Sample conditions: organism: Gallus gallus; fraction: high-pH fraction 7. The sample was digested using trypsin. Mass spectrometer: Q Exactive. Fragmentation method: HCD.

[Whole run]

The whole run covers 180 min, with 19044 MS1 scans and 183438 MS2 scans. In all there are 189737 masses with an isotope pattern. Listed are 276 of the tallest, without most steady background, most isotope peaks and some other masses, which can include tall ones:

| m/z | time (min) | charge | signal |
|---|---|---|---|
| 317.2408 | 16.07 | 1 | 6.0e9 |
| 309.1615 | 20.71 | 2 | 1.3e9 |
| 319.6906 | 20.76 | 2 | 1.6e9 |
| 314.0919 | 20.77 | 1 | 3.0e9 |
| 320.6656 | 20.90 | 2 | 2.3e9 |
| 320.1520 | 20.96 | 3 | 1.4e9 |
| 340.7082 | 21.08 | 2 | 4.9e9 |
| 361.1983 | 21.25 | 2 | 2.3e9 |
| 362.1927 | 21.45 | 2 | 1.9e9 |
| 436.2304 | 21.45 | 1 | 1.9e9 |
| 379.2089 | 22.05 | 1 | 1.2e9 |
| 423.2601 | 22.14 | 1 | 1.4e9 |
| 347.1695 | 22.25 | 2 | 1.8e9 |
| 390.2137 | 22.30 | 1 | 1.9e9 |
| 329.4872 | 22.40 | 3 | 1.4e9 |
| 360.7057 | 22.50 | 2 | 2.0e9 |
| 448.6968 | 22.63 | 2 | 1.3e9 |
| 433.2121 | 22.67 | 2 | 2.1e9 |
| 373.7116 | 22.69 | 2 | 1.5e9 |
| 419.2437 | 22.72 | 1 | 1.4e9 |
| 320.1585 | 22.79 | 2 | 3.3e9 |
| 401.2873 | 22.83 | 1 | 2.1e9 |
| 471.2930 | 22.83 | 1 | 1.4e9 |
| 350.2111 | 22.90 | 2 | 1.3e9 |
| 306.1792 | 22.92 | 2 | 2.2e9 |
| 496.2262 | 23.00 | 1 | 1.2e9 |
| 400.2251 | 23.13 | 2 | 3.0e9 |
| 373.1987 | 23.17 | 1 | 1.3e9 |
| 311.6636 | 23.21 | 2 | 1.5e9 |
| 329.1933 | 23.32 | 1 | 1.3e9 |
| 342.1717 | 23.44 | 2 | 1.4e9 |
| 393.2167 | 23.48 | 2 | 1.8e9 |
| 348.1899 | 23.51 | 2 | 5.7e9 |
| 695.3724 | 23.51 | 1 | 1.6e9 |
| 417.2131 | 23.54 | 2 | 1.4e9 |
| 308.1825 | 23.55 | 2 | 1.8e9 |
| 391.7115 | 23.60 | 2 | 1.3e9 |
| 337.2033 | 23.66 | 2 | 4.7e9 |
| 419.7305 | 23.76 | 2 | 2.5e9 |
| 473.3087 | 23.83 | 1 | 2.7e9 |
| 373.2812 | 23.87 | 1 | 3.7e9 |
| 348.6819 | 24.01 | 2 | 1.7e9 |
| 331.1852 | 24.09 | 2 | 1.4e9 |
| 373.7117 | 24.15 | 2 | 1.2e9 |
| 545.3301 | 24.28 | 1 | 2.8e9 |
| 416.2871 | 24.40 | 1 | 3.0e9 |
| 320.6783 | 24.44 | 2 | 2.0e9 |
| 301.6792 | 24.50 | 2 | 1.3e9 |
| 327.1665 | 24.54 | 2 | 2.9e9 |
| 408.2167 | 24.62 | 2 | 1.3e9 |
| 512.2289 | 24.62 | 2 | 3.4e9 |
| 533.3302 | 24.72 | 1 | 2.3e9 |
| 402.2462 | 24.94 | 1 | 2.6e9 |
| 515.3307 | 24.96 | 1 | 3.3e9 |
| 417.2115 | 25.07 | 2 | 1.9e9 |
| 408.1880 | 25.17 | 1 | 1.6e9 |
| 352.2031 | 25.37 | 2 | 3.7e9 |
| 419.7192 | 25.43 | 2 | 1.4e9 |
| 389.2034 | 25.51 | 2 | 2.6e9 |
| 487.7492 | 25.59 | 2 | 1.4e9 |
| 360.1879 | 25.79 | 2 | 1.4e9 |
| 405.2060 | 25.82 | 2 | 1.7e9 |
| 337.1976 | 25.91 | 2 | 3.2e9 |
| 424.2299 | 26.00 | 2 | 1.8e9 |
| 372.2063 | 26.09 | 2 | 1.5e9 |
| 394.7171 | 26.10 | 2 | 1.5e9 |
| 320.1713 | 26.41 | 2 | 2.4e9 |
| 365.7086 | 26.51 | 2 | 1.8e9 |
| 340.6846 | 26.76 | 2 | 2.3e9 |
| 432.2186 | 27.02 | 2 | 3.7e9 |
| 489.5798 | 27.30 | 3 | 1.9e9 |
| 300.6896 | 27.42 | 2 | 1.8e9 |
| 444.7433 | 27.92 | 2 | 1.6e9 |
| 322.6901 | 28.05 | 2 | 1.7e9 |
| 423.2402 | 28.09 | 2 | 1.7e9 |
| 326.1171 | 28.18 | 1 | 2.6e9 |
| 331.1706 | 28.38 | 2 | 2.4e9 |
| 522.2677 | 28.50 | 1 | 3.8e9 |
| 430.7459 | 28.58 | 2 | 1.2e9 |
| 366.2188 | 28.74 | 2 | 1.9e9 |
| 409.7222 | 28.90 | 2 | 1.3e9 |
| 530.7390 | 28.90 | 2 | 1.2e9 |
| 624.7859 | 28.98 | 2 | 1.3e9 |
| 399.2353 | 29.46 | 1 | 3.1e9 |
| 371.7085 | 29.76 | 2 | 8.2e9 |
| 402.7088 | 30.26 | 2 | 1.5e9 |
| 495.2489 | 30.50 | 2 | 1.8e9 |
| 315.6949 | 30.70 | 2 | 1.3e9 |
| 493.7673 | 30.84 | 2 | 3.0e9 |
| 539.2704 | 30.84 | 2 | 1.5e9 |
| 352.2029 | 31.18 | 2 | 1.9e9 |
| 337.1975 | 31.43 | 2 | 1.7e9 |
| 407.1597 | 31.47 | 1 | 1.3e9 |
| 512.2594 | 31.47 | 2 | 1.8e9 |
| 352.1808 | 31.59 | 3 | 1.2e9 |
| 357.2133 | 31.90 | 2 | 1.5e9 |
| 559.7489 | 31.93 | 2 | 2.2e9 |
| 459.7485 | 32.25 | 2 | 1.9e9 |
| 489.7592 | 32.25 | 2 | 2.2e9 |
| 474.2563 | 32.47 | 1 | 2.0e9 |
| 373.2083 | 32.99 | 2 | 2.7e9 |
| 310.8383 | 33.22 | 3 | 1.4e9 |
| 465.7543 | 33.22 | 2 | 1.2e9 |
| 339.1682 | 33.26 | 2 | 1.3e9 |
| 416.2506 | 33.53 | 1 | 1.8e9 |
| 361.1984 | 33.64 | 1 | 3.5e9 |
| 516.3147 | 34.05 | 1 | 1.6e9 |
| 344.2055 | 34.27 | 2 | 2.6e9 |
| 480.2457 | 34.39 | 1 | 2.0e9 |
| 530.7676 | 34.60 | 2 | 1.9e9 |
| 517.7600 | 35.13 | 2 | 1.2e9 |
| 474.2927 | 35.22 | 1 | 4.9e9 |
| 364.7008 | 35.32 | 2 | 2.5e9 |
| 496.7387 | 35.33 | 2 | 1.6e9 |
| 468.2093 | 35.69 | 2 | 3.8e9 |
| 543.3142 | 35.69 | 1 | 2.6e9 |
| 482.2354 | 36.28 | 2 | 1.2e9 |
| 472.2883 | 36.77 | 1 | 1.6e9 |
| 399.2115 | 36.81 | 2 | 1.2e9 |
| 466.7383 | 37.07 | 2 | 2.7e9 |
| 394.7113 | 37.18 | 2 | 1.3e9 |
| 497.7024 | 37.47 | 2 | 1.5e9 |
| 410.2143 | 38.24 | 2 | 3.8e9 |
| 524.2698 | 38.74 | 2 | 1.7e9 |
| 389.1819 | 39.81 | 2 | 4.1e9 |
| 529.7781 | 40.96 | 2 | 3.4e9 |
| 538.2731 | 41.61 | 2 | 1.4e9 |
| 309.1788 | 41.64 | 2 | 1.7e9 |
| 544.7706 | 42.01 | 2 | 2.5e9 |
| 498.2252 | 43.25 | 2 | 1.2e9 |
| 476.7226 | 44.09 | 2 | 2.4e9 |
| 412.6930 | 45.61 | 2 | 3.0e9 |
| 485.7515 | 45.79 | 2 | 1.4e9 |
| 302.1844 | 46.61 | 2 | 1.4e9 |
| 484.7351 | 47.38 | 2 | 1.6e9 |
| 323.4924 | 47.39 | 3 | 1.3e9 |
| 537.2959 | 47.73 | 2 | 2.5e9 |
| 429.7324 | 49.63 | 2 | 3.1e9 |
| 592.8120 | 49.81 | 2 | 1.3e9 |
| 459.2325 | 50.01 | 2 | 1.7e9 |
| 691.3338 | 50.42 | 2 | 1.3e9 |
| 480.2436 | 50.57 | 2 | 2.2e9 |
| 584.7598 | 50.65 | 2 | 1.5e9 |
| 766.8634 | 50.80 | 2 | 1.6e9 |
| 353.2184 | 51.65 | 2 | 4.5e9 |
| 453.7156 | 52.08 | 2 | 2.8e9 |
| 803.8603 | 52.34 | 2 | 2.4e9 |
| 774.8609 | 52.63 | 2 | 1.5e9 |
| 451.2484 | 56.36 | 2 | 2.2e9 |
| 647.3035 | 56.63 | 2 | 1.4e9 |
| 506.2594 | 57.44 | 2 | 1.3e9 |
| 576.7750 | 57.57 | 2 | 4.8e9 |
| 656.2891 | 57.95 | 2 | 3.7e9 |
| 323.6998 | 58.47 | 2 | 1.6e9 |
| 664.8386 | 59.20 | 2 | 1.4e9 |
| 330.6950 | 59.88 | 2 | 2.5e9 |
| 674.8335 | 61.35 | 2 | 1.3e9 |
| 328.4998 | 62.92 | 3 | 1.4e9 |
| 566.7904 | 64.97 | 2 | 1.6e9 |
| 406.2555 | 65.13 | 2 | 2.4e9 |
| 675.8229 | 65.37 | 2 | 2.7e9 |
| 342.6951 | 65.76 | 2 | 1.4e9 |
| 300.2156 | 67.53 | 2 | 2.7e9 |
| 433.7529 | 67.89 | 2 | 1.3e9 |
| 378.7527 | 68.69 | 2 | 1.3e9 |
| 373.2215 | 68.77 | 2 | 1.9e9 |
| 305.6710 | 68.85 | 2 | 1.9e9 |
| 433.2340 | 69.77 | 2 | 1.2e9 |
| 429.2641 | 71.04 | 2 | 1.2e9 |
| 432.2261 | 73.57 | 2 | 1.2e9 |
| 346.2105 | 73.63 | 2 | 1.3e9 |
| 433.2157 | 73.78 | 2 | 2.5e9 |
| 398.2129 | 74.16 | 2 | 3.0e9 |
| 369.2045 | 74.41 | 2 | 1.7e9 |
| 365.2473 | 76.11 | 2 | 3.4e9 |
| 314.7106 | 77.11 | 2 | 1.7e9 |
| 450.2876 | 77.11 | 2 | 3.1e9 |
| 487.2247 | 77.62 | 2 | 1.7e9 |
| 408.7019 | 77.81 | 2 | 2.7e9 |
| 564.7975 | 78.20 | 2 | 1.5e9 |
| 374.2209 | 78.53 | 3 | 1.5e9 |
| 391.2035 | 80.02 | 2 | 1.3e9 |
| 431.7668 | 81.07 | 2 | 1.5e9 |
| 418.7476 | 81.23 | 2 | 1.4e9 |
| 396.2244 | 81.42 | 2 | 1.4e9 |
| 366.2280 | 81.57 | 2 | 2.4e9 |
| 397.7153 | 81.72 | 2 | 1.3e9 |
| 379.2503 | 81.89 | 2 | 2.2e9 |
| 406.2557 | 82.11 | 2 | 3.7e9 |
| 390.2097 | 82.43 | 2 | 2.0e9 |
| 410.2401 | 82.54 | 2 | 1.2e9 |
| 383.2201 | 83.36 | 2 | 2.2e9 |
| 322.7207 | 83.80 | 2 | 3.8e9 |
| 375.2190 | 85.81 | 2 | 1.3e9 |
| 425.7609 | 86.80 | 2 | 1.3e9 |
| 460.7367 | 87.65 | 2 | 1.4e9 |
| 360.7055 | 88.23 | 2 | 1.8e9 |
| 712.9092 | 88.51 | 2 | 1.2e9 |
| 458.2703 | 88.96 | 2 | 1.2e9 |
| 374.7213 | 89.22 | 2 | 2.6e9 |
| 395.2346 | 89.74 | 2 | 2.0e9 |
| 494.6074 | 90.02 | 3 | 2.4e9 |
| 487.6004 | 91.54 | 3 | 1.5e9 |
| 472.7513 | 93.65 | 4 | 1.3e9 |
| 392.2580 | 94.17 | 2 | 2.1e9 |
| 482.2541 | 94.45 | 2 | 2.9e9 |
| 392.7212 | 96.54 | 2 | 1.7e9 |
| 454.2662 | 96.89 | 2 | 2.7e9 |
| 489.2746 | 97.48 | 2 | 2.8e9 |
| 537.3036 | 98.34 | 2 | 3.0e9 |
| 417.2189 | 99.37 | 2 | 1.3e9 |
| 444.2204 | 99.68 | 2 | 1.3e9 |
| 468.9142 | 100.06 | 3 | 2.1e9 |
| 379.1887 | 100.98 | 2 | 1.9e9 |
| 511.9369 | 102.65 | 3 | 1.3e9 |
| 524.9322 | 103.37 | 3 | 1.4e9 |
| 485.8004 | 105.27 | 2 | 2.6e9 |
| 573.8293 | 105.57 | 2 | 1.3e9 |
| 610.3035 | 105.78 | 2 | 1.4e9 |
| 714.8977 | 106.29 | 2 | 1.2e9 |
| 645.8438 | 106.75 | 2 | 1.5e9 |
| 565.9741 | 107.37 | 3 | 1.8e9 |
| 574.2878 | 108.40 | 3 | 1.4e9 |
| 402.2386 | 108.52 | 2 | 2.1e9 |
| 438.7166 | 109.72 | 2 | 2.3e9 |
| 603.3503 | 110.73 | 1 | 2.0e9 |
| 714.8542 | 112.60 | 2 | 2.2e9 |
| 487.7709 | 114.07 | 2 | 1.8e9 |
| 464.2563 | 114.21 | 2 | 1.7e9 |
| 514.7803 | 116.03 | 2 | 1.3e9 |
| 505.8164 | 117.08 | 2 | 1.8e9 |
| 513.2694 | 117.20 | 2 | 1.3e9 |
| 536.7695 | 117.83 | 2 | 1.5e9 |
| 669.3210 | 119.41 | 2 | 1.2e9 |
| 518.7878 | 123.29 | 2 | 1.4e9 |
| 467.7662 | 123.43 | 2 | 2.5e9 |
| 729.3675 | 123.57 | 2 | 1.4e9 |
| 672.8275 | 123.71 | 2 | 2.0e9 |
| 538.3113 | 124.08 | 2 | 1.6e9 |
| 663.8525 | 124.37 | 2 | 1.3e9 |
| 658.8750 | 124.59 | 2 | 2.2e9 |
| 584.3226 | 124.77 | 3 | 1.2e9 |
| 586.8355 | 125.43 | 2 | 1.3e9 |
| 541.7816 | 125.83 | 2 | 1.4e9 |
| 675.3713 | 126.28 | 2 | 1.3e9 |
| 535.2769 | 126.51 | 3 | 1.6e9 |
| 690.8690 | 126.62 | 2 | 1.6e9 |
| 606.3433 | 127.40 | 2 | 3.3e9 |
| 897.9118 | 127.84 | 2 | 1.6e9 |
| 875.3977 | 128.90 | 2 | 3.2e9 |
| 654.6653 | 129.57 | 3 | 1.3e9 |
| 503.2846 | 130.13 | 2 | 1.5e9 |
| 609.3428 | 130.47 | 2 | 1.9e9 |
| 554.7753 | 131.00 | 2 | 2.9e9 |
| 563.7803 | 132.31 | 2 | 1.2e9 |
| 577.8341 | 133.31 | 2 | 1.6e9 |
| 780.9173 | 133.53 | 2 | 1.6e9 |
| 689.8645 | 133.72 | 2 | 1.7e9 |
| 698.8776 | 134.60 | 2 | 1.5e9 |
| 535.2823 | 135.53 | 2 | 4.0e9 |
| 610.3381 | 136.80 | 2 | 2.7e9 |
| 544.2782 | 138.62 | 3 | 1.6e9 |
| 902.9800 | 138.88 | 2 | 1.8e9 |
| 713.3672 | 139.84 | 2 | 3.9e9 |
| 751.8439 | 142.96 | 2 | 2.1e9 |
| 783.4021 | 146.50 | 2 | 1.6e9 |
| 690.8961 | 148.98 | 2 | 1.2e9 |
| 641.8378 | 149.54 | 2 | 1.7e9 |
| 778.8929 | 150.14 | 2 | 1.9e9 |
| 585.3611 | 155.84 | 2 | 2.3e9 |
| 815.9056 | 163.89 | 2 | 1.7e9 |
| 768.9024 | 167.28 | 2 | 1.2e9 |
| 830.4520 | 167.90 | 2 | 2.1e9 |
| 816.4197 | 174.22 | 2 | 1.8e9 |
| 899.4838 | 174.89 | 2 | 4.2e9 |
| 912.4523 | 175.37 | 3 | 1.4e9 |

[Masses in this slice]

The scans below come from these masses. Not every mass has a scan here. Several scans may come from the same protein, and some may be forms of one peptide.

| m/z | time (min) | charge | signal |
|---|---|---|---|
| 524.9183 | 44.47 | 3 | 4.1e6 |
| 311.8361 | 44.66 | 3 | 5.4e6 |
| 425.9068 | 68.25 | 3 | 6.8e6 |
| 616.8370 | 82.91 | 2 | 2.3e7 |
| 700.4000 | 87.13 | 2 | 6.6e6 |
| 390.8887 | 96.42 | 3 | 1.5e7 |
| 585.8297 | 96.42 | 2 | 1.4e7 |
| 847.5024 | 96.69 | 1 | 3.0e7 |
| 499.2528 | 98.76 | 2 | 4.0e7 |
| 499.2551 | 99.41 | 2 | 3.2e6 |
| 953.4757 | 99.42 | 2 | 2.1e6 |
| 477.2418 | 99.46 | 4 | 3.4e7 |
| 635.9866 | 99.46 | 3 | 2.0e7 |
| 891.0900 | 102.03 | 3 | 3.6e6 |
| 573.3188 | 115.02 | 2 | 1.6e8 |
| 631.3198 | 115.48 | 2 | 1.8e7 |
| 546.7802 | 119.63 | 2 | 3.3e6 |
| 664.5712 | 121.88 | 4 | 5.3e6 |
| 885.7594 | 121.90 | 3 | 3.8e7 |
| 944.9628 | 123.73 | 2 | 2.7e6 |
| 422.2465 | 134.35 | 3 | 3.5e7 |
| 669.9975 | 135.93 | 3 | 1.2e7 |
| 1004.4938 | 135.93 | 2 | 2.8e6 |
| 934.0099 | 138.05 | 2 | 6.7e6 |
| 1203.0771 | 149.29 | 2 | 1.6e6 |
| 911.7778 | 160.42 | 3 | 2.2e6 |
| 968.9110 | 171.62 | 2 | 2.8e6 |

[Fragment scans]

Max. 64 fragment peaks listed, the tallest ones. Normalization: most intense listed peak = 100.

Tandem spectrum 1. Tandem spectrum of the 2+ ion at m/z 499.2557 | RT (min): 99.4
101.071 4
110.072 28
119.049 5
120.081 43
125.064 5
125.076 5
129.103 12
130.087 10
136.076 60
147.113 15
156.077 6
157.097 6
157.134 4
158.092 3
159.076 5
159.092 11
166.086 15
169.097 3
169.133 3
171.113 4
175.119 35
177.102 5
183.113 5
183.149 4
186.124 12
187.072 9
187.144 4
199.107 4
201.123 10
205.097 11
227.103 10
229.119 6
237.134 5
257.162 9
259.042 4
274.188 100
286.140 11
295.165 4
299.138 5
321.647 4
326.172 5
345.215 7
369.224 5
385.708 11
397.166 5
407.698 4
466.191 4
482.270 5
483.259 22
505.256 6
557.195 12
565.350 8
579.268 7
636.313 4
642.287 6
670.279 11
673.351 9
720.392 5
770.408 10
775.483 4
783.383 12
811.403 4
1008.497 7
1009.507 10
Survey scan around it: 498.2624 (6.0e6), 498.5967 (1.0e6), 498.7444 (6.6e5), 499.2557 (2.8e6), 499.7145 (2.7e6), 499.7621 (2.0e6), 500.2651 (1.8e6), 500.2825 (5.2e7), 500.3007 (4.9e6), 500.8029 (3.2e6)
Candidates:
1) YNFLDPTK (0.55)
Source protein: Alpha-1,3-glucosyltransferase (ALG8, A0A8V0XDL7), if the peptide is right
Explained peaks:
147.11: y1 +K
345.22: y3 +PT
720.39: y6 +FLD
129.10: y1-H2O
130.09: y1-NH3
326.17: internal LDP
120.08: immonium F
136.08: immonium Y

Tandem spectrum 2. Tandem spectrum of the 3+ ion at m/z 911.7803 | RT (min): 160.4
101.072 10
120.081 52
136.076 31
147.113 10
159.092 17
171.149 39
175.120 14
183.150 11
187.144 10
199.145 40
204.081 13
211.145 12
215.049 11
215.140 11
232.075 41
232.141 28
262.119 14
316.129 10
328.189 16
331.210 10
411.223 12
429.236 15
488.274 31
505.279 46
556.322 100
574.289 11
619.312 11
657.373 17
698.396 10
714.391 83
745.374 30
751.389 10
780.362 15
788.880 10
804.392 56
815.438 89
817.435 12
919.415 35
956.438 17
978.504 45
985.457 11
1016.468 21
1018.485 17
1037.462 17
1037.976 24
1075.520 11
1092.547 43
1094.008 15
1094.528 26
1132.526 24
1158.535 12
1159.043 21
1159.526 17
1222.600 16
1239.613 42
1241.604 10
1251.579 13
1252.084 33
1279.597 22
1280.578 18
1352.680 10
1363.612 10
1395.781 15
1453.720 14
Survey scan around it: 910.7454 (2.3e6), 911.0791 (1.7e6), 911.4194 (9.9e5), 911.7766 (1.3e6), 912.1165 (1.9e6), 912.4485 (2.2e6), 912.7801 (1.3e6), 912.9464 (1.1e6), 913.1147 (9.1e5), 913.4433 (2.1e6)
Candidates:
1) VVETYGMTEGNVTLFNYTGTPGAVGR (0.99)
Source protein: long-chain-fatty-acid--CoA ligase (A0A8V1AE78)
Explained peaks:
175.12: y1 +R
232.14: y2 +G
331.21: y3 +V
556.32: y6 +PGA
657.37: y7 +T
714.39: y8 +G
815.44: y9 +T
978.50: y10 +Y
1092.55: y11 +N
1239.61: y12 +F
199.15: b2 +VV
328.19: b3 +E
429.24: b4 +T
780.36: b7 +YGM
1280.58: b12
1075.52: y11-NH3
411.22: b4-H2O
574.29: b5-H2O
1363.61: b13-H2O
171.15: a2
187.14: internal TL-CO
215.14: internal TL
262.12: internal FN
120.08: immonium F
136.08: immonium Y

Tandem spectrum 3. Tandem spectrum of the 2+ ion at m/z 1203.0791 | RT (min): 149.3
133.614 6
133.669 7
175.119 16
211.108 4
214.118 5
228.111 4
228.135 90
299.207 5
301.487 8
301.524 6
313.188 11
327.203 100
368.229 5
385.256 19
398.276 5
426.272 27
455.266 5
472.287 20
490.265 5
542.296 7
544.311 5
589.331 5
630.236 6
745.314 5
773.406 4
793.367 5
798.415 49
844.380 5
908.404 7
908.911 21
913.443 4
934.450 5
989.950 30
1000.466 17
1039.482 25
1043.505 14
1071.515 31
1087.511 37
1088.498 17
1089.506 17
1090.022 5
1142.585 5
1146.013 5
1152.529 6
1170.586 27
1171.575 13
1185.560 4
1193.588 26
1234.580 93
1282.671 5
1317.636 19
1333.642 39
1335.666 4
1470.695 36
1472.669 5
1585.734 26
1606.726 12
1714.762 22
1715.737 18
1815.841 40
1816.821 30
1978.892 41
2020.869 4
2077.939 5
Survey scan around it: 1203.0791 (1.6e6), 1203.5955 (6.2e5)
Candidates:
1) LNVVYTEDHVFSSDYYSPLR at M+1 (0.99)
Source protein: Ras GTPase-activating protein 3 (RASA3, A0A8V0YNK5)
Explained peaks:
175.12: y1 +R
385.26: y3 +PL
472.29: y4 +S
798.42: y6 +YY
913.44: y7 +D
1000.47: y8 +S
1087.51: y9 +S
1234.58: y10 +F
1333.64: y11 +V
1470.70: y12 +H
1585.73: y13 +D
793.37: y13++
1714.76: y14 +E
1815.84: y15 +T
908.40: y15++
1978.89: y16 +Y
989.95: y16++
2077.94: y17 +V
1039.48: y17++
1146.01: y19++ +NV
228.14: b2 +LN
327.20: b3 +V
426.27: b4 +V
589.33: b5 +Y
934.45: b8 +TED
1071.52: b9 +H
1170.59: b10 +V
1317.64: b11 +F
1606.73: b14 +SSD
368.23: y3-NH3
455.27: y4-NH3
211.11: b2-NH3
299.21: a3
398.28: a4
1142.59: a10
1193.59: precursor-H2O++
214.12: internal NV
313.19: internal NVV
908.91: y15++ isotope

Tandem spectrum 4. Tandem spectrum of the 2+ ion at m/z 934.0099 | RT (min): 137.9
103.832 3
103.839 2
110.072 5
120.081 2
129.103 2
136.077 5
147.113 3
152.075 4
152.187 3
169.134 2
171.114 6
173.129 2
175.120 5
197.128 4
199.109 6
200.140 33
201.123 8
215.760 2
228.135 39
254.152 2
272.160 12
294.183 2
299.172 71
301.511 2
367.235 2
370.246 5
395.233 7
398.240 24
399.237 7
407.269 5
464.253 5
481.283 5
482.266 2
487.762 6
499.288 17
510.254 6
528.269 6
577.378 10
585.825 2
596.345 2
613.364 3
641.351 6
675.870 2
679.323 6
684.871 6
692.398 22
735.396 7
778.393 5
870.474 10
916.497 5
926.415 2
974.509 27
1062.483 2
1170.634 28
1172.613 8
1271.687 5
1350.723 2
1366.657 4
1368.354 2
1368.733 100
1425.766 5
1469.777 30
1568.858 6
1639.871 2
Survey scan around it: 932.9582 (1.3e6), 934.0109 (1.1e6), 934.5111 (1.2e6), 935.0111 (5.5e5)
Candidates: unassigned

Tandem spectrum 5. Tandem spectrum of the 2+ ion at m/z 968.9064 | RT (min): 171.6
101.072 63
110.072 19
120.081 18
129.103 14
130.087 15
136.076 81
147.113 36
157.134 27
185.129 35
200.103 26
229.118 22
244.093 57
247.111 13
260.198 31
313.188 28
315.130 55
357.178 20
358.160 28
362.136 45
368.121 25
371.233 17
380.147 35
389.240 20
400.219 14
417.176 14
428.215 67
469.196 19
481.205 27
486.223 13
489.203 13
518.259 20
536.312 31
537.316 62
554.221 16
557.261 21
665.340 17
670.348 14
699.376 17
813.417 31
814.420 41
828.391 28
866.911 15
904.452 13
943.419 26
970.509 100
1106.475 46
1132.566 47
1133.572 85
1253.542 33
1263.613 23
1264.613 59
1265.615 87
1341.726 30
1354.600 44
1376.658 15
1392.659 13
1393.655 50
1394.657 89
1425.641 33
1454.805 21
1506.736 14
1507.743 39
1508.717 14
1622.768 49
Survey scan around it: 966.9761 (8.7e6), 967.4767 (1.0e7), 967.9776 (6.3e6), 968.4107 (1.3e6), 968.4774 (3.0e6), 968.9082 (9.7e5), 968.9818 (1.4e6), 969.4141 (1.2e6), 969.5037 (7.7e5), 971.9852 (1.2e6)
Candidates:
1) ESYMATFYDYFNEQK at M+1 (0.99)
Source protein: Ras GTPase-activating protein 3 (RASA3, A0A8V0YNK5)
Explained peaks:
147.11: y1 +K
518.26: y4 +NEQ
828.39: y6 +YF
943.42: y7 +D
1106.48: y8 +Y
1253.54: y9 +F
1354.60: y10 +T
1425.64: y11 +A
380.15: b3 +ESY
129.10: y1-H2O
130.09: y1-NH3
362.14: b3-H2O
101.07: immonium Q
120.08: immonium F
136.08: immonium Y

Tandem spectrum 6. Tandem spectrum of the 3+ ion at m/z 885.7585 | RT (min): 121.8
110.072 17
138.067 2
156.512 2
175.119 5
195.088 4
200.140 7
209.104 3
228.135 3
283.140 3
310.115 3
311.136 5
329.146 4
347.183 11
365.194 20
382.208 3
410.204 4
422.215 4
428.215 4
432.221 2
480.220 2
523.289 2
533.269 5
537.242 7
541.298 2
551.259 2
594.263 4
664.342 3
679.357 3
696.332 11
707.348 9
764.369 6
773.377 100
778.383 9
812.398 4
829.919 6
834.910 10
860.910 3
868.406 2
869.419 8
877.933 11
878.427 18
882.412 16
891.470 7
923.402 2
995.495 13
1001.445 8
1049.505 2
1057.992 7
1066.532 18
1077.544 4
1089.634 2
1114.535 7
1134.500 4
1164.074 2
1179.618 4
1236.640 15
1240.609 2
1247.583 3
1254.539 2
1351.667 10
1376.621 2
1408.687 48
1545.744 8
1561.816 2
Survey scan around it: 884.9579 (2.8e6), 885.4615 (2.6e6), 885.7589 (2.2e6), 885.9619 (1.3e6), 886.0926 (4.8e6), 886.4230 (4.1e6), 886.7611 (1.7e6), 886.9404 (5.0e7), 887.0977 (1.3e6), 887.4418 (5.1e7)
Candidates:
1) EAGAVIIGVSNMHELGTGTTGC(cam)NPNR (0.90)
Source protein: Amidase domain-containing protein (FAAHL, A0A8V1A316)
Explained peaks:
175.12: y1 +R
1134.50: y11
1247.58: y12 +L
1376.62: y13 +E
923.40: y17++
1001.45: y19++ +GV
1057.99: y20++ +I
1114.54: y21++ +I
1164.07: y22++ +V
329.15: b4
428.22: b5 +V
541.30: b6 +I
1408.69: b14
311.14: b4-H2O
410.20: b5-H2O
523.29: b6-H2O
696.33: b14-NH3++
228.14: internal GAV
110.07: immonium H

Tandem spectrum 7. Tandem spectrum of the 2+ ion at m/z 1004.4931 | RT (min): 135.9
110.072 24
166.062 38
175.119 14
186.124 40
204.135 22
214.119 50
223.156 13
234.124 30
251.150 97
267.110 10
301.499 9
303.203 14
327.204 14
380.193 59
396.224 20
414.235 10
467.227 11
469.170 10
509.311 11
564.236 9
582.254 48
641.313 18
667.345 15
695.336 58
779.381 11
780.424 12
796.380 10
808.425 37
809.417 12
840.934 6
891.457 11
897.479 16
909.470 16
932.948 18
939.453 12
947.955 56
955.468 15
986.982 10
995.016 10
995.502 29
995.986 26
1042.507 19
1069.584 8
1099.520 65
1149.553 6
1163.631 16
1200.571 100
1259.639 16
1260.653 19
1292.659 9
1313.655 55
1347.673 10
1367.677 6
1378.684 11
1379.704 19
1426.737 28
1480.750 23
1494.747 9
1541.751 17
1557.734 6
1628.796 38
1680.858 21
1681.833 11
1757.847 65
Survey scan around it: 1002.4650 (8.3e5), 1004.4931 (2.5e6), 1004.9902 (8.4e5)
Candidates:
1) IHESDLLTGSSNISFTMR (0.99)
Source protein: Amidase domain-containing protein (FAAHL, A0A8V1A316)
Explained peaks:
175.12: y1 +R
641.31: y5
955.47: y8 +SNI
1042.51: y9 +S
1099.52: y10 +G
1200.57: y11 +T
1313.66: y12 +L
1426.74: y13 +L
1541.75: y14 +D
1628.80: y15 +S
1757.85: y16 +E
947.96: y17++ +H
251.15: b2 +IH
380.19: b3 +E
467.23: b4 +S
582.25: b5 +D
695.34: b6 +L
808.43: b7 +L
909.47: b8 +T
1367.68: b13
564.24: b5-H2O
891.46: b8-H2O
223.16: a2
667.35: a6
780.42: a7
995.50: precursor-H2O++
995.99: precursor-NH3++
267.11: internal HE
469.17: internal HESD
110.07: immonium H

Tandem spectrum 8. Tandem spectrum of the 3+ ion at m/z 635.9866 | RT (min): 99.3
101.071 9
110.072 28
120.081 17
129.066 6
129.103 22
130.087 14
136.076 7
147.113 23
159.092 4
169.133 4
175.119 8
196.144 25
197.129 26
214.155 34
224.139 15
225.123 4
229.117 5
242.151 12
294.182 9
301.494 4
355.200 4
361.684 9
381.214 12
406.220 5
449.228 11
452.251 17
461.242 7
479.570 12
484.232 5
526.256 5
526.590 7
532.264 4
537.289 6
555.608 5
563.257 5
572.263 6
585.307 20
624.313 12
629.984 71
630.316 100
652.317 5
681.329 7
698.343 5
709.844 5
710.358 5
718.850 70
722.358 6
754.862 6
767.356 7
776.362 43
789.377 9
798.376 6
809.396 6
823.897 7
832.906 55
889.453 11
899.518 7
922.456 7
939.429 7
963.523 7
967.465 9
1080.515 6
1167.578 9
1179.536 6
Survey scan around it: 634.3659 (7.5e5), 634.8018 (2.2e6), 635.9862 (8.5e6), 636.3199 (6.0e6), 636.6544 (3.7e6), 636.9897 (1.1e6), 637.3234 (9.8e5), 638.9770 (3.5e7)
Candidates:
1) QLIDTRPDSASHGFSFK (0.99)
Source protein: Amidase domain-containing protein (FAAHL, A0A8V1A316)
Explained peaks:
147.11: y1 +K
294.18: y2 +F
381.21: y3 +S
585.31: y5 +GF
722.36: y6 +H
361.68: y6++
809.40: y7 +S
967.47: y9 +SA
484.23: y9++
1179.54: y11 +PD
718.85: y13++ +TR
776.36: y14++ +D
832.91: y15++ +I
555.61: y15+++
889.45: y16++ +L
242.15: b2 +QL
129.10: y1-H2O
130.09: y1-NH3
709.84: y13-H2O++
767.36: y14-H2O++
823.90: y15-H2O++
224.14: b2-H2O
225.12: b2-NH3
452.25: b4-H2O
355.20: b6-H2O++
922.46: b8-NH3
461.24: b8-H2O++
1167.58: b11-NH3
652.32: b12-H2O++
681.33: b13-NH3++
754.86: b14-NH3++
798.38: b15-NH3++
101.07: a1
214.16: a2
629.98: precursor-H2O+++
630.32: precursor-NH3+++
229.12: internal ID
110.07: immonium H
120.08: immonium F

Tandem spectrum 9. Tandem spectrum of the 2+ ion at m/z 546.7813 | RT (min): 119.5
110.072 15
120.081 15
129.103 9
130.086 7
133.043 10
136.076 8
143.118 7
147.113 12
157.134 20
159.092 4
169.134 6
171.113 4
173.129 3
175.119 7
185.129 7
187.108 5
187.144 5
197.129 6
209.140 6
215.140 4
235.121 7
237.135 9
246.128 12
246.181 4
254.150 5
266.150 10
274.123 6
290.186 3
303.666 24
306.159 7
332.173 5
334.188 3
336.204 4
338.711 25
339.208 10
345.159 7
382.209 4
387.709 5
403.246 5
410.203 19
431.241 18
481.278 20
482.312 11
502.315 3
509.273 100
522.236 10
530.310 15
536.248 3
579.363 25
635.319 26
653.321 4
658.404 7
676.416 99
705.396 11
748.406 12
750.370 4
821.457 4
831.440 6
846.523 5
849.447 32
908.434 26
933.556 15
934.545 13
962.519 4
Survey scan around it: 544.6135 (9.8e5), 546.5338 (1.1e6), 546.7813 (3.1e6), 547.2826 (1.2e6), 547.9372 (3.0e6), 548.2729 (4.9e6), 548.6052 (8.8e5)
Candidates:
1) AIC(cam)ILSEMR (0.90)
Source protein: Amidase domain-containing protein (FAAHL, A0A8V1A316)
Explained peaks:
175.12: y1 +R
306.16: y2 +M
522.24: y4 +SE
635.32: y5 +L
748.41: y6 +I
908.43: y7 +C(cam)
185.13: b2 +AI
345.16: b3 +C(cam)
157.13: a2
133.04: immonium C(cam)

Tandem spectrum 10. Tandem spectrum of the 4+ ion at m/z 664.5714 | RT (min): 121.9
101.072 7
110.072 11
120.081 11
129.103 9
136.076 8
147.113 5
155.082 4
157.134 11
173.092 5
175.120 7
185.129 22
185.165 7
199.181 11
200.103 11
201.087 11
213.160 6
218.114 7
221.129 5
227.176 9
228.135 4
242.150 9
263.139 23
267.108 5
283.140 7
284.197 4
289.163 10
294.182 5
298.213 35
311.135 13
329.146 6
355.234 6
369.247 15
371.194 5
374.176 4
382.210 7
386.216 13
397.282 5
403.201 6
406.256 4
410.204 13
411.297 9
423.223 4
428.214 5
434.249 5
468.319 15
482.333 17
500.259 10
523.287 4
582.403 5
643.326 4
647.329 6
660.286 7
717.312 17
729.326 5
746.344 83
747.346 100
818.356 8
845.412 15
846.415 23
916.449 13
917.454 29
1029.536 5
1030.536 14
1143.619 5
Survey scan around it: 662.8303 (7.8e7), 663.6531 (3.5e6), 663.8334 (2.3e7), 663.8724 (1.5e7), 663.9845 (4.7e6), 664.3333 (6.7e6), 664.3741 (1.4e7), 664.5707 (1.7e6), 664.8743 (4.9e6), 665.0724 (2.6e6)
Same neutral mass as scan 6, at another charge and at about the same time. Shared peaks include scan 6's b4, b5 and y1.
Candidates:
1) EAGAVIIGVSNMHELGTGTTGC(cam)NPNR (0.90)
Source protein: Amidase domain-containing protein (FAAHL, A0A8V1A316)
Explained peaks:
175.12: y1 +R
289.16: y2 +N
386.22: y3 +P
500.26: y4 +N
660.29: y5 +C(cam)
717.31: y6 +G
818.36: y7 +T
201.09: b2 +EA
329.15: b4 +GA
428.21: b5 +V
311.14: b4-H2O
410.20: b5-H2O
523.29: b6-H2O
173.09: a2
110.07: immonium H

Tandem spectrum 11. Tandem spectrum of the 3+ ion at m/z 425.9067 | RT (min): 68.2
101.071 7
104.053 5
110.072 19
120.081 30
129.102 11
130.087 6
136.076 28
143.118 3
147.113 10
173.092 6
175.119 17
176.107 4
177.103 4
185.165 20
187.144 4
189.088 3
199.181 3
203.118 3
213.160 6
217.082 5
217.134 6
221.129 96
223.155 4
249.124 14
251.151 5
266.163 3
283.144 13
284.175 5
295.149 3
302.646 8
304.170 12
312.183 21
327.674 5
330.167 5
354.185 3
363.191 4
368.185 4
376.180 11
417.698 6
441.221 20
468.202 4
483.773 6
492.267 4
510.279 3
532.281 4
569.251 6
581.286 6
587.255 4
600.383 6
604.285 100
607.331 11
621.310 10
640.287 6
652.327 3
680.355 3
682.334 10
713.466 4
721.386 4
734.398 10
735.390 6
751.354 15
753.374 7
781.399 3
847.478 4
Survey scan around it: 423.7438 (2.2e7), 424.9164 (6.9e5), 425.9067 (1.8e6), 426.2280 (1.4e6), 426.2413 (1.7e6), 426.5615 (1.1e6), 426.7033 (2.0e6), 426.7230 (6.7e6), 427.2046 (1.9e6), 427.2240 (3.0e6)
Candidates:
1) VIDTLLEAHHK (0.99)
Source protein: Vitamin D3 receptor (VDR, O42392)
Explained peaks:
147.11: y1 +K
284.18: y2 +H
492.27: y4 +AH
621.31: y5 +E
734.40: y6 +L
847.48: y7 +L
532.28: y9++ +DT
213.16: b2 +VI
129.10: y1-H2O
130.09: y1-NH3
266.16: y2-H2O
604.29: y5-NH3
302.65: y5-NH3++
185.17: a2
330.17: internal IDT
110.07: immonium H

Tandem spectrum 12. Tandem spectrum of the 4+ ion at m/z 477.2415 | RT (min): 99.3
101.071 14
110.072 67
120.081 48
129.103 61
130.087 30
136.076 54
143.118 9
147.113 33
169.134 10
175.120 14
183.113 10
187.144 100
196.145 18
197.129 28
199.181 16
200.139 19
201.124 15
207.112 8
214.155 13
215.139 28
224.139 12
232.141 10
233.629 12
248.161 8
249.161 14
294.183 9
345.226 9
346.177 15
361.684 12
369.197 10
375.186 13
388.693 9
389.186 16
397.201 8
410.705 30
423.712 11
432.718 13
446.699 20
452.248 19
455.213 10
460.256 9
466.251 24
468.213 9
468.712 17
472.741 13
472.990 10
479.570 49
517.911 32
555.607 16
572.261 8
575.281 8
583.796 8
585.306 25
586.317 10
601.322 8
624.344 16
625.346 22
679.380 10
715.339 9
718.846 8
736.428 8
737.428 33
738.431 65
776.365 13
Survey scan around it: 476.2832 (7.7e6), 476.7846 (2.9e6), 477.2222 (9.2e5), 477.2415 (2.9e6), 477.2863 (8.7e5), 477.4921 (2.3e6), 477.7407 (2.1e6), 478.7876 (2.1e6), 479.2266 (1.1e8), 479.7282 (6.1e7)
Same neutral mass as scan 8, in a different charge state and at about the same time. The peaks in common include scan 8's y1, y2, y5, y6++, y13++, y14++ and y15+++.
Candidates:
1) QLIDTRPDSASHGFSFK (0.90)
Source protein: Amidase domain-containing protein (FAAHL, A0A8V1A316)
Explained peaks:
147.11: y1 +K
294.18: y2 +F
585.31: y5 +GFS
361.68: y6++ +H
718.85: y13++
479.57: y13+++
776.37: y14++ +D
517.91: y14+++
555.61: y15+++ +I
129.10: y1-H2O
130.09: y1-NH3
224.14: b2-H2O
452.25: b4-H2O
583.80: b11-H2O++
101.07: a1
214.16: a2
472.74: precursor-H2O++++
472.99: precursor-NH3++++
110.07: immonium H
120.08: immonium F

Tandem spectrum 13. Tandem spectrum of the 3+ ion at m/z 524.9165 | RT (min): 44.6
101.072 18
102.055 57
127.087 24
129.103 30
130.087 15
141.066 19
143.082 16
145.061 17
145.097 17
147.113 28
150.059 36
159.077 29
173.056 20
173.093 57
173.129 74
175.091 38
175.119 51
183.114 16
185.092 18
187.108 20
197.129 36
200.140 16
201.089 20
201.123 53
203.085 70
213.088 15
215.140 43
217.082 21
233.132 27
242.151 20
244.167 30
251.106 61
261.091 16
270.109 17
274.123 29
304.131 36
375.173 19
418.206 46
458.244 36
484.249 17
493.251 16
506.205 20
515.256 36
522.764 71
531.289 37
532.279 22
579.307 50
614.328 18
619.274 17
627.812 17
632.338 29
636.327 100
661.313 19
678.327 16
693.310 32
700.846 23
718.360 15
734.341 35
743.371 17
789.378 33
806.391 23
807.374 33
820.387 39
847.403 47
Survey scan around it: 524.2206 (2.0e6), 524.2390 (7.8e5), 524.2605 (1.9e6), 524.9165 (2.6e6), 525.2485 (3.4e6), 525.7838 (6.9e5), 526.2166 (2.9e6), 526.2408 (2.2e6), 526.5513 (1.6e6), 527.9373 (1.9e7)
Candidates:
1) DGENLENNRENLR (0.99)
Source protein: Ras GTPase-activating protein 3 (RASA3, A0A8V0YNK5)
Explained peaks:
175.12: y1 +R
531.29: y4 +ENL
458.24: y7++ +NNR
522.76: y8++ +E
579.31: y9++ +L
636.33: y10++ +N
700.85: y11++ +E
173.06: b2 +DG
627.81: y10-NH3++
145.06: a2
102.06: immonium E

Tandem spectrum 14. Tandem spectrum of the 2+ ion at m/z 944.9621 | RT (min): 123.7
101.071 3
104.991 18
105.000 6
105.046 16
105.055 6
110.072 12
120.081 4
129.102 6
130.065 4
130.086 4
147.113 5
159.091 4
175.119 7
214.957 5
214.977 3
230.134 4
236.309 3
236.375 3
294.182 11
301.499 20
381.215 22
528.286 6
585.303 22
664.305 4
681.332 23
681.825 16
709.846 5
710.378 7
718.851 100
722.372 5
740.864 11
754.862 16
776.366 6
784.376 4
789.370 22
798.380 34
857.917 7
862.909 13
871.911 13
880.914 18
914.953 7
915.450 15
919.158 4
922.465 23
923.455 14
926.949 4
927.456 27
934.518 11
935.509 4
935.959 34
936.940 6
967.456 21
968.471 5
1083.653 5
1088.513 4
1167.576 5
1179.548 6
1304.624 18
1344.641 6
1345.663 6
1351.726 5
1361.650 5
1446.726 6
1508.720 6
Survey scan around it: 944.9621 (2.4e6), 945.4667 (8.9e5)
Against scan 12, this peptide measures about 17.03 Da lighter. Recurring here: that scan's y1, y2, y5, y13++ and y14++.
Candidates:
1) (pyro)-QLIDTRPDSASHGFSFK (0.99)
Source protein: Amidase domain-containing protein (FAAHL, A0A8V1A316)
Explained peaks:
147.11: y1 +K
294.18: y2 +F
381.22: y3 +S
528.29: y4 +F
585.30: y5 +G
722.37: y6 +H
967.46: y9 +SAS
1179.55: y11 +PD
718.85: y13++ +TR
776.37: y14++ +D
710.38: b6
922.47: b8 +PD
1167.58: b11 +SAS
1304.62: b12 +H
1361.65: b13 +G
681.33: b13++
1508.72: b14 +F
754.86: b14++
798.38: b15++ +S
871.91: b16++ +F
129.10: y1-H2O
130.09: y1-NH3
709.85: y13-H2O++
789.37: b15-H2O++
862.91: b16-H2O++
935.96: precursor-H2O++
101.07: immonium Q
110.07: immonium H
120.08: immonium F

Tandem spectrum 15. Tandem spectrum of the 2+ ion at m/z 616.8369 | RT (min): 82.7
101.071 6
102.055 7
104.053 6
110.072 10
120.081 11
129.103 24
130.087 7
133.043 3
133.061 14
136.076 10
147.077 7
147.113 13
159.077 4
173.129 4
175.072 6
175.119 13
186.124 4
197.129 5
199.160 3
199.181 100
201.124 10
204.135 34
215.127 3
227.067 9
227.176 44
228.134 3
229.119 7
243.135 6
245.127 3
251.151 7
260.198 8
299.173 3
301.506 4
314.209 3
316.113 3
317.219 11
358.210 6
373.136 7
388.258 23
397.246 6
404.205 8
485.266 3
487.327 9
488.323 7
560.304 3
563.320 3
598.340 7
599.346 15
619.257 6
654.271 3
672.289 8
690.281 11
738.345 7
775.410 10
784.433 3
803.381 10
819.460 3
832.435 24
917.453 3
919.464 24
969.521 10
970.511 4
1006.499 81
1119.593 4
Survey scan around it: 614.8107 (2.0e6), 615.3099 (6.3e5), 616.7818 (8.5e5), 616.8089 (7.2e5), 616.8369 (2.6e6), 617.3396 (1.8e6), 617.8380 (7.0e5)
Candidates:
1) LLSSGC(cam)GAVAIGK (0.99)
Source protein: Elongator complex protein 4 (ELP4, A0A8V0ZH72)
Explained peaks:
147.11: y1 +K
204.14: y2 +G
317.22: y3 +I
388.26: y4 +A
487.33: y5 +V
775.41: y8 +C(cam)GA
832.44: y9 +G
919.46: y10 +S
1006.50: y11 +S
1119.59: y12 +L
227.18: b2 +LL
314.21: b3 +S
129.10: y1-H2O
130.09: y1-NH3
186.12: y2-H2O
199.18: a2
147.08: internal SS-CO
173.13: internal LS-CO
175.07: internal SS
201.12: internal LS
228.13: internal GAV
299.17: internal GAVA
133.04: immonium C(cam)

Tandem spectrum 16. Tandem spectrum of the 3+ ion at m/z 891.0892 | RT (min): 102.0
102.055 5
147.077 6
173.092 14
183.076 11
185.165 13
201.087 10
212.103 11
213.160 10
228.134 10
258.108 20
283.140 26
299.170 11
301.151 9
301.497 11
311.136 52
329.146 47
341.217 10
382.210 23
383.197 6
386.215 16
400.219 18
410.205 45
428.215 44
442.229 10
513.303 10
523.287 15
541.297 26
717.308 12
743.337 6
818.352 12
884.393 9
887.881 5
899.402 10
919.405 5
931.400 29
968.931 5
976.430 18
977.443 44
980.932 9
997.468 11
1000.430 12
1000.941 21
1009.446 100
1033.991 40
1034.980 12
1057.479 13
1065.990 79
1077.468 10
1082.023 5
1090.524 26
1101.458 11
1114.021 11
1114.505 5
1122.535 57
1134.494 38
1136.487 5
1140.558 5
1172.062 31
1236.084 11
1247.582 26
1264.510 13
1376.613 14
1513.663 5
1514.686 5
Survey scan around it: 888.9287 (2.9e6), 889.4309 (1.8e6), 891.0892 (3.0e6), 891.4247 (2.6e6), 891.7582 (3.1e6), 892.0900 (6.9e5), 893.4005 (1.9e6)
Compared with scan 10, the neutral mass is about 15.99 Da heavier. Shared peaks include scan 10's b2, b4, b5, y3, y6 and y7.
Candidates:
1) EAGAVIIGVSNM(ox)HELGTGTTGC(cam)NPNR (0.99)
Source protein: Amidase domain-containing protein (FAAHL, A0A8V1A316)
Explained peaks:
386.22: y3 +PNR
717.31: y6 +GC(cam)N
818.35: y7 +T
919.41: y8 +T
976.43: y9 +G
1077.47: y10 +T
1134.49: y11 +G
1247.58: y12 +L
1376.61: y13 +E
1513.66: y14 +H
887.88: y16++ +NM(ox)
931.40: y17++ +S
980.93: y18++ +V
1009.45: y19++ +G
1065.99: y20++ +I
1122.54: y21++ +I
1172.06: y22++ +V
1236.08: y24++ +GA
201.09: b2 +EA
258.11: b3 +G
329.15: b4 +A
428.22: b5 +V
541.30: b6 +I
899.40: y17-CH4SO++
977.44: y19-CH4SO++
1000.43: y19-H2O++
1000.94: y19-NH3++
1033.99: y20-CH4SO++
1057.48: y20-NH3++
1090.52: y21-CH4SO++
1114.02: y21-NH3++
183.08: b2-H2O
311.14: b4-H2O
410.21: b5-H2O
523.29: b6-H2O
1140.56: b12-H2O
997.47: b21-H2O++
102.06: a1
173.09: a2
301.15: a4
400.22: a5
513.30: a6
185.17: internal VI-CO
212.10: internal NP
213.16: internal VI
228.13: internal GAV
299.17: internal AGAV
341.22: internal GAVI

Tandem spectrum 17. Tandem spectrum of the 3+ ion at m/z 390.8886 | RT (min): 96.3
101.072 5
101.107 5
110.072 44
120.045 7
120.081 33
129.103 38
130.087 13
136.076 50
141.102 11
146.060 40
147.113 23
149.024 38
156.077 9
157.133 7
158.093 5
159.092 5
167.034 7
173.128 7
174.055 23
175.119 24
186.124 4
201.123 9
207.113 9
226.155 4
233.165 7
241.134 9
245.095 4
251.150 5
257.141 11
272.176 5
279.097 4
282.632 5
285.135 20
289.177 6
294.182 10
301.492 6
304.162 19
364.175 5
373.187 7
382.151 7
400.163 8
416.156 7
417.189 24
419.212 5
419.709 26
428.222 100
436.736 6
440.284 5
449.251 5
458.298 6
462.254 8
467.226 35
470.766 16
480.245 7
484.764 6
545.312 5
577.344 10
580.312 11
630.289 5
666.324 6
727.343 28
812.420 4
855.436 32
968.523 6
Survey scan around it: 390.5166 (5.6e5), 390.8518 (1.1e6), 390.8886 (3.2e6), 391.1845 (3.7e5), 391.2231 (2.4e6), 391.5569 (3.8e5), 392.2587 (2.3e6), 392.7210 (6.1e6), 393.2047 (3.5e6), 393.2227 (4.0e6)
Candidates:
1) KPTIHYDILA (0.95)
Source protein: Amidase domain-containing protein (FAAHL, A0A8V1A316)
Explained peaks:
226.16: b2 +KP
440.28: b4 +TI
577.34: b5 +H
289.18: b5++
855.44: b7 +YD
428.22: b7++
968.52: b8 +I
484.76: b8++
419.21: b7-H2O++
419.71: b7-NH3++
101.11: a1
416.16: internal HYD
449.25: internal PTIH
727.34: internal PTIHYD
110.07: immonium H
136.08: immonium Y

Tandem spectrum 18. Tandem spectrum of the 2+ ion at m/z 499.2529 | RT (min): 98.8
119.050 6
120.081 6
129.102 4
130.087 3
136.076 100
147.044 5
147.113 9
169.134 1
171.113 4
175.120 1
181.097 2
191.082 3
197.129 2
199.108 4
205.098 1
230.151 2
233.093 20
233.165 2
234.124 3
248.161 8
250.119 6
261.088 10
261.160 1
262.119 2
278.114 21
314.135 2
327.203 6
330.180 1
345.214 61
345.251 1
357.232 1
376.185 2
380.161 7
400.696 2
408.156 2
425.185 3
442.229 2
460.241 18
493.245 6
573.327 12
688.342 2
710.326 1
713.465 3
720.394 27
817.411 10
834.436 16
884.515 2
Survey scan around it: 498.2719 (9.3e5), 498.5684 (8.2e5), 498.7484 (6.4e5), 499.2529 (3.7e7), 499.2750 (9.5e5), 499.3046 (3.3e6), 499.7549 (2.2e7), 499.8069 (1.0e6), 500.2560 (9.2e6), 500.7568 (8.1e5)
Candidates:
1) YNFLDPTK (0.99)
Source protein: Alpha-1,3-glucosyltransferase (ALG8, A0A8V0XDL7)
Explained peaks:
147.11: y1 +K
248.16: y2 +T
345.21: y3 +P
460.24: y4 +D
573.33: y5 +L
720.39: y6 +F
834.44: y7 +N
278.11: b2 +YN
425.19: b3 +F
129.10: y1-H2O
130.09: y1-NH3
230.15: y2-H2O
327.20: y3-H2O
442.23: y4-H2O
817.41: y7-NH3
261.09: b2-NH3
408.16: b3-NH3
250.12: a2
171.11: internal PT-CO
181.10: internal PT-H2O
199.11: internal PT
233.17: internal FL-CO
234.12: internal NF-CO
261.16: internal FL
262.12: internal NF
314.14: internal DPT
376.19: internal FLD
120.08: immonium F
136.08: immonium Y

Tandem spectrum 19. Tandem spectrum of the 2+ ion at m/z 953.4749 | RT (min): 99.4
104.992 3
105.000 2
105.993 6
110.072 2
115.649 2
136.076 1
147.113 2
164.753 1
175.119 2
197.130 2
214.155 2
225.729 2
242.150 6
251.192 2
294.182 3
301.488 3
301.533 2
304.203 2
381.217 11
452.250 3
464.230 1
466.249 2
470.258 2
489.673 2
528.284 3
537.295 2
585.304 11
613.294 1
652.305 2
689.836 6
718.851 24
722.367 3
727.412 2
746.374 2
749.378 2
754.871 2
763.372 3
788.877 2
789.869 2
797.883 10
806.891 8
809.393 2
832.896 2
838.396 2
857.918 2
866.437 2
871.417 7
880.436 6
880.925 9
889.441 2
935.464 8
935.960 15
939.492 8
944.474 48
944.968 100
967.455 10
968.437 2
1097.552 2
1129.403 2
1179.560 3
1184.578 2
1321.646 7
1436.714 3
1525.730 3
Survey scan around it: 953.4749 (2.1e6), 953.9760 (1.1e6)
The same neutral mass as scan 12, at another charge and at about the same time. The peaks in common include scan 12's y1, y2, y5 and y13++.
Candidates:
1) QLIDTRPDSASHGFSFK (0.99)
Source protein: Amidase domain-containing protein (FAAHL, A0A8V1A316)
Explained peaks:
147.11: y1 +K
294.18: y2 +F
381.22: y3 +S
528.28: y4 +F
585.30: y5 +G
722.37: y6 +H
809.39: y7 +S
880.44: y8 +A
967.46: y9 +S
1179.56: y11 +PD
1436.71: y13 +TR
718.85: y13++
832.90: y15++ +ID
889.44: y16++ +L
242.15: b2 +QL
470.26: b4 +ID
727.41: b6 +TR
939.49: b8 +PD
1097.55: b10 +SA
1184.58: b11 +S
1321.65: b12 +H
689.84: b13++ +G
1525.73: b14 +F
763.37: b14++
806.89: b15++ +S
880.93: y16-NH3++
452.25: b4-H2O
754.87: b14-NH3++
797.88: b15-H2O++
871.42: b16-H2O++
214.16: a2
944.47: precursor-H2O++
944.97: precursor-NH3++
110.07: immonium H

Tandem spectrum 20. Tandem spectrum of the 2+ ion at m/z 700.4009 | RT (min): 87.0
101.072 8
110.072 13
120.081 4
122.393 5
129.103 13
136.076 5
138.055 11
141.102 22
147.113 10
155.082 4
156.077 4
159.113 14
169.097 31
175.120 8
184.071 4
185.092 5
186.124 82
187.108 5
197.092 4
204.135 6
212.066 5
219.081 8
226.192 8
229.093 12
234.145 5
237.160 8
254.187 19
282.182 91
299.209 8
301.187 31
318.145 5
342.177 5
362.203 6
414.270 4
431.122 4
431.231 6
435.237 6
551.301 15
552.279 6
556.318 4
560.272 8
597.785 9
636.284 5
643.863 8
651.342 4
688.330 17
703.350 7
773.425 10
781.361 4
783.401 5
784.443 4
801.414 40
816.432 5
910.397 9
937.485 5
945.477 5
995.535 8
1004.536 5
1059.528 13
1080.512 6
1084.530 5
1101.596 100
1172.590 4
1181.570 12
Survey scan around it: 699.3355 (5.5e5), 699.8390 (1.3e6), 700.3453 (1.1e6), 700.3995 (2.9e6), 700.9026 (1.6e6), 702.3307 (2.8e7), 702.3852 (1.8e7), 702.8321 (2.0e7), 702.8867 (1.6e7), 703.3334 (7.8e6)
Candidates: none found

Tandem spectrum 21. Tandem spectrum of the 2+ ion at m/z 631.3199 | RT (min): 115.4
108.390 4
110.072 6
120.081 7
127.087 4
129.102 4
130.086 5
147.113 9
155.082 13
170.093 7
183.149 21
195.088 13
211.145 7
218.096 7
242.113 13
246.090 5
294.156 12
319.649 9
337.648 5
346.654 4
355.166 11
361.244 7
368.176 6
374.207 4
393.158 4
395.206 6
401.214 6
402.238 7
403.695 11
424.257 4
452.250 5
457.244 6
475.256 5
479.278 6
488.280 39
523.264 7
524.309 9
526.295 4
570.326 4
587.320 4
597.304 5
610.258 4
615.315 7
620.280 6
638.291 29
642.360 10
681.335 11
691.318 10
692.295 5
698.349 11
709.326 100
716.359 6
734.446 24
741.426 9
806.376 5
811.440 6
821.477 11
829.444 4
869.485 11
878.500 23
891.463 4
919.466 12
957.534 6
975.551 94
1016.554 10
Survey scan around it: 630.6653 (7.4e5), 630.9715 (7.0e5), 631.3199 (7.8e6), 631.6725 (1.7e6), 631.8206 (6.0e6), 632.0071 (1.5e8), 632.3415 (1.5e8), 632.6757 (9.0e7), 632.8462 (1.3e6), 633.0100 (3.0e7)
Candidates:
1) NMFQVIQPER (0.90)
Source protein: Ras GTPase-activating protein 3 (RASA3, A0A8V0YNK5)
Explained peaks:
401.21: y3 +PER
642.36: y5 +IQ
741.43: y6 +V
869.49: y7 +Q
1016.55: y8 +F
246.09: b2 +NM
393.16: b3 +F
620.28: b5 +QV
218.10: a2
120.08: immonium F
Likely co-fragmented peptide: GHVTQDAPIPGSPLYTIK, charge 3, m/z 632.01; its peaks: y1 147.11, b2 195.09, b3 294.16, y3 361.24, b4 395.21, b5 523.26, y4 524.31, b6 638.29, b7 709.33, y6 734.45, b8 806.38, y7 821.48, y8 878.50, b9 919.47, y9 975.55

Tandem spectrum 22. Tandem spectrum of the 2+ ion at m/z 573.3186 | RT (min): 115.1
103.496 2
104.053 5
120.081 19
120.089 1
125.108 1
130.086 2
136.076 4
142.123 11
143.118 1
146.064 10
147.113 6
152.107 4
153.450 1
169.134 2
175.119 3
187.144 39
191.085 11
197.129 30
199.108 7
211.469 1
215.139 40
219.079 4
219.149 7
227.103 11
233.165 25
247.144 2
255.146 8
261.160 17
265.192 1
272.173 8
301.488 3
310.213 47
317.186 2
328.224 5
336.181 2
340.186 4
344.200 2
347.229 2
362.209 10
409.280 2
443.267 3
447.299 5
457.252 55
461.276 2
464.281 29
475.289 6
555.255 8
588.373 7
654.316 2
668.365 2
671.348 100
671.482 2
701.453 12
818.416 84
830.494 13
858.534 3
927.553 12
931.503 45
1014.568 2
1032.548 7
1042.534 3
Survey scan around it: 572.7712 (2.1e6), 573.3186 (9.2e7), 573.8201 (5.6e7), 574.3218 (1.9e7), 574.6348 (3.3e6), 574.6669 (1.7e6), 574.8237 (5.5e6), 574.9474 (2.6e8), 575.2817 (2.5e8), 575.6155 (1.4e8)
Candidates:
1) MSPELLQSIK (0.90)
Source protein: Elongator complex protein 4 (ELP4, A0A8V0ZH72)
Explained peaks:
147.11: y1 +K
347.23: y3 +SI
475.29: y4 +Q
588.37: y5 +L
701.45: y6 +L
830.49: y7 +E
927.55: y8 +P
464.28: y8++
219.08: b2 +MS
671.35: b6
130.09: y1-NH3
191.09: a2
340.19: internal PEL
668.37: internal PELLQS
104.05: immonium M

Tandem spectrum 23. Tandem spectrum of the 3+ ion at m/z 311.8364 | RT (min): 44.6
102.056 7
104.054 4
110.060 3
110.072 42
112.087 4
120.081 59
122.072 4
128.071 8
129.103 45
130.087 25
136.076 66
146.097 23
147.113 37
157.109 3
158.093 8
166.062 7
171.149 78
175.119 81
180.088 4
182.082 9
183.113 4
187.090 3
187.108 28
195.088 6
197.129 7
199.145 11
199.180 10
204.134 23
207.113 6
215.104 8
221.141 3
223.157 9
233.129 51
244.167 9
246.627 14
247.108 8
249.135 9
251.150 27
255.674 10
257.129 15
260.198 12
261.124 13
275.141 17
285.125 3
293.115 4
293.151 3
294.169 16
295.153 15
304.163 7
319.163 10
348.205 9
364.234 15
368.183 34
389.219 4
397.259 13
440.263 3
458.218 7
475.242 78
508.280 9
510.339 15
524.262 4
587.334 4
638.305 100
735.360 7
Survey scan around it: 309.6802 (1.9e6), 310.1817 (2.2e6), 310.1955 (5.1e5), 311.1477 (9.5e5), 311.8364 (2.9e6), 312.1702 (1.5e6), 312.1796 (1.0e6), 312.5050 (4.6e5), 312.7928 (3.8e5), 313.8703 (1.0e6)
Candidates:
1) VVPYYHR (0.95)
Source protein: Amidase domain-containing protein (FAAHL, A0A8V1A316)
Explained peaks:
175.12: y1 +R
475.24: y3 +YH
638.31: y4 +Y
735.36: y5 +P
368.18: y5++
199.15: b2 +VV
157.11: y1-H2O
158.09: y1-NH3
294.17: y2-H2O
295.15: y2-NH3
458.22: y3-NH3
171.15: a2
197.13: internal VP
233.13: internal PY-CO
261.12: internal PY
110.07: immonium H
112.09: immonium R-NH3
136.08: immonium Y

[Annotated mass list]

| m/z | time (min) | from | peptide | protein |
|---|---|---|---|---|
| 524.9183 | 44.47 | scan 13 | DGENLENNRENLR | RASA3 |
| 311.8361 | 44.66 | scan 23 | VVPYYHR | FAAHL |
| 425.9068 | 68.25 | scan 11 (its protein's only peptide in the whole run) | VIDTLLEAHHK | VDR (rests on one peptide) |
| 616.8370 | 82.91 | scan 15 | LLSSGC(cam)GAVAIGK | ELP4 |
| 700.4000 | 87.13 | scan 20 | no label | - |
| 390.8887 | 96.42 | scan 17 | KPTIHYDILA | FAAHL |
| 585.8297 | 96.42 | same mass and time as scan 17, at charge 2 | KPTIHYDILA | FAAHL |
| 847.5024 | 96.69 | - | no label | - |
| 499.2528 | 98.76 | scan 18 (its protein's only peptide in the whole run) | YNFLDPTK | ALG8 (rests on one peptide) |
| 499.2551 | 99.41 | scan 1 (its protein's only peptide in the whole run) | YNFLDPTK (uncertain) | ALG8, if the peptide is right (rests on one peptide) |
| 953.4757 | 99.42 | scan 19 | QLIDTRPDSASHGFSFK | FAAHL |
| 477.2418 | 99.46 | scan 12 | QLIDTRPDSASHGFSFK | FAAHL |
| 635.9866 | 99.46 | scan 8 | QLIDTRPDSASHGFSFK | FAAHL |
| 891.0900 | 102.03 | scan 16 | EAGAVIIGVSNM(ox)HELGTGTTGC(cam)NPNR | FAAHL |
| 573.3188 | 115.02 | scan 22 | MSPELLQSIK | ELP4 |
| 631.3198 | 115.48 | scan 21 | NMFQVIQPER | RASA3 |
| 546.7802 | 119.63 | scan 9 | AIC(cam)ILSEMR | FAAHL |
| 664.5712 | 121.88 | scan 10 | EAGAVIIGVSNMHELGTGTTGC(cam)NPNR | FAAHL |
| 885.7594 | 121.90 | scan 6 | EAGAVIIGVSNMHELGTGTTGC(cam)NPNR | FAAHL |
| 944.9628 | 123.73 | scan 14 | (pyro)-QLIDTRPDSASHGFSFK | FAAHL |
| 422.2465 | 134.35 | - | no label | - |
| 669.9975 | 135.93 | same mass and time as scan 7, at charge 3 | IHESDLLTGSSNISFTMR | FAAHL |
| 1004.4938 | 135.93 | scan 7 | IHESDLLTGSSNISFTMR | FAAHL |
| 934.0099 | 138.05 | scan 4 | no label | - |
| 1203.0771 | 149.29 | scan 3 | LNVVYTEDHVFSSDYYSPLR at M+1 | RASA3 |
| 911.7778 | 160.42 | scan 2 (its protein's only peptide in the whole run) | VVETYGMTEGNVTLFNYTGTPGAVGR | long-chain-fatty-acid--CoA ligase (A0A8V1AE78) (rests on one peptide) |
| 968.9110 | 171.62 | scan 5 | ESYMATFYDYFNEQK at M+1 | RASA3 |

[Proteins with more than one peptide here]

- Scans 3, 5, 13 and 21: 4 peptides of Ras GTPase-activating protein 3 (RASA3, A0A8V0YNK5). These scans cover residues 358-377, 492-504, 608-622 and 717-726 of its 908 residues.
- Scans 6, 7, 8, 9, 10, 12, 14, 16, 17, 19 and 23: 6 peptides of Amidase domain-containing protein (FAAHL, A0A8V1A316). These scans cover residues 124-140, 221-227, 250-275, 448-456, 525-542 and 601-610 of its 610 residues.
- Scans 15 and 22: 2 peptides of Elongator complex protein 4 (ELP4, A0A8V0ZH72). These scans cover residues 256-265 and 473-485 of its 490 residues.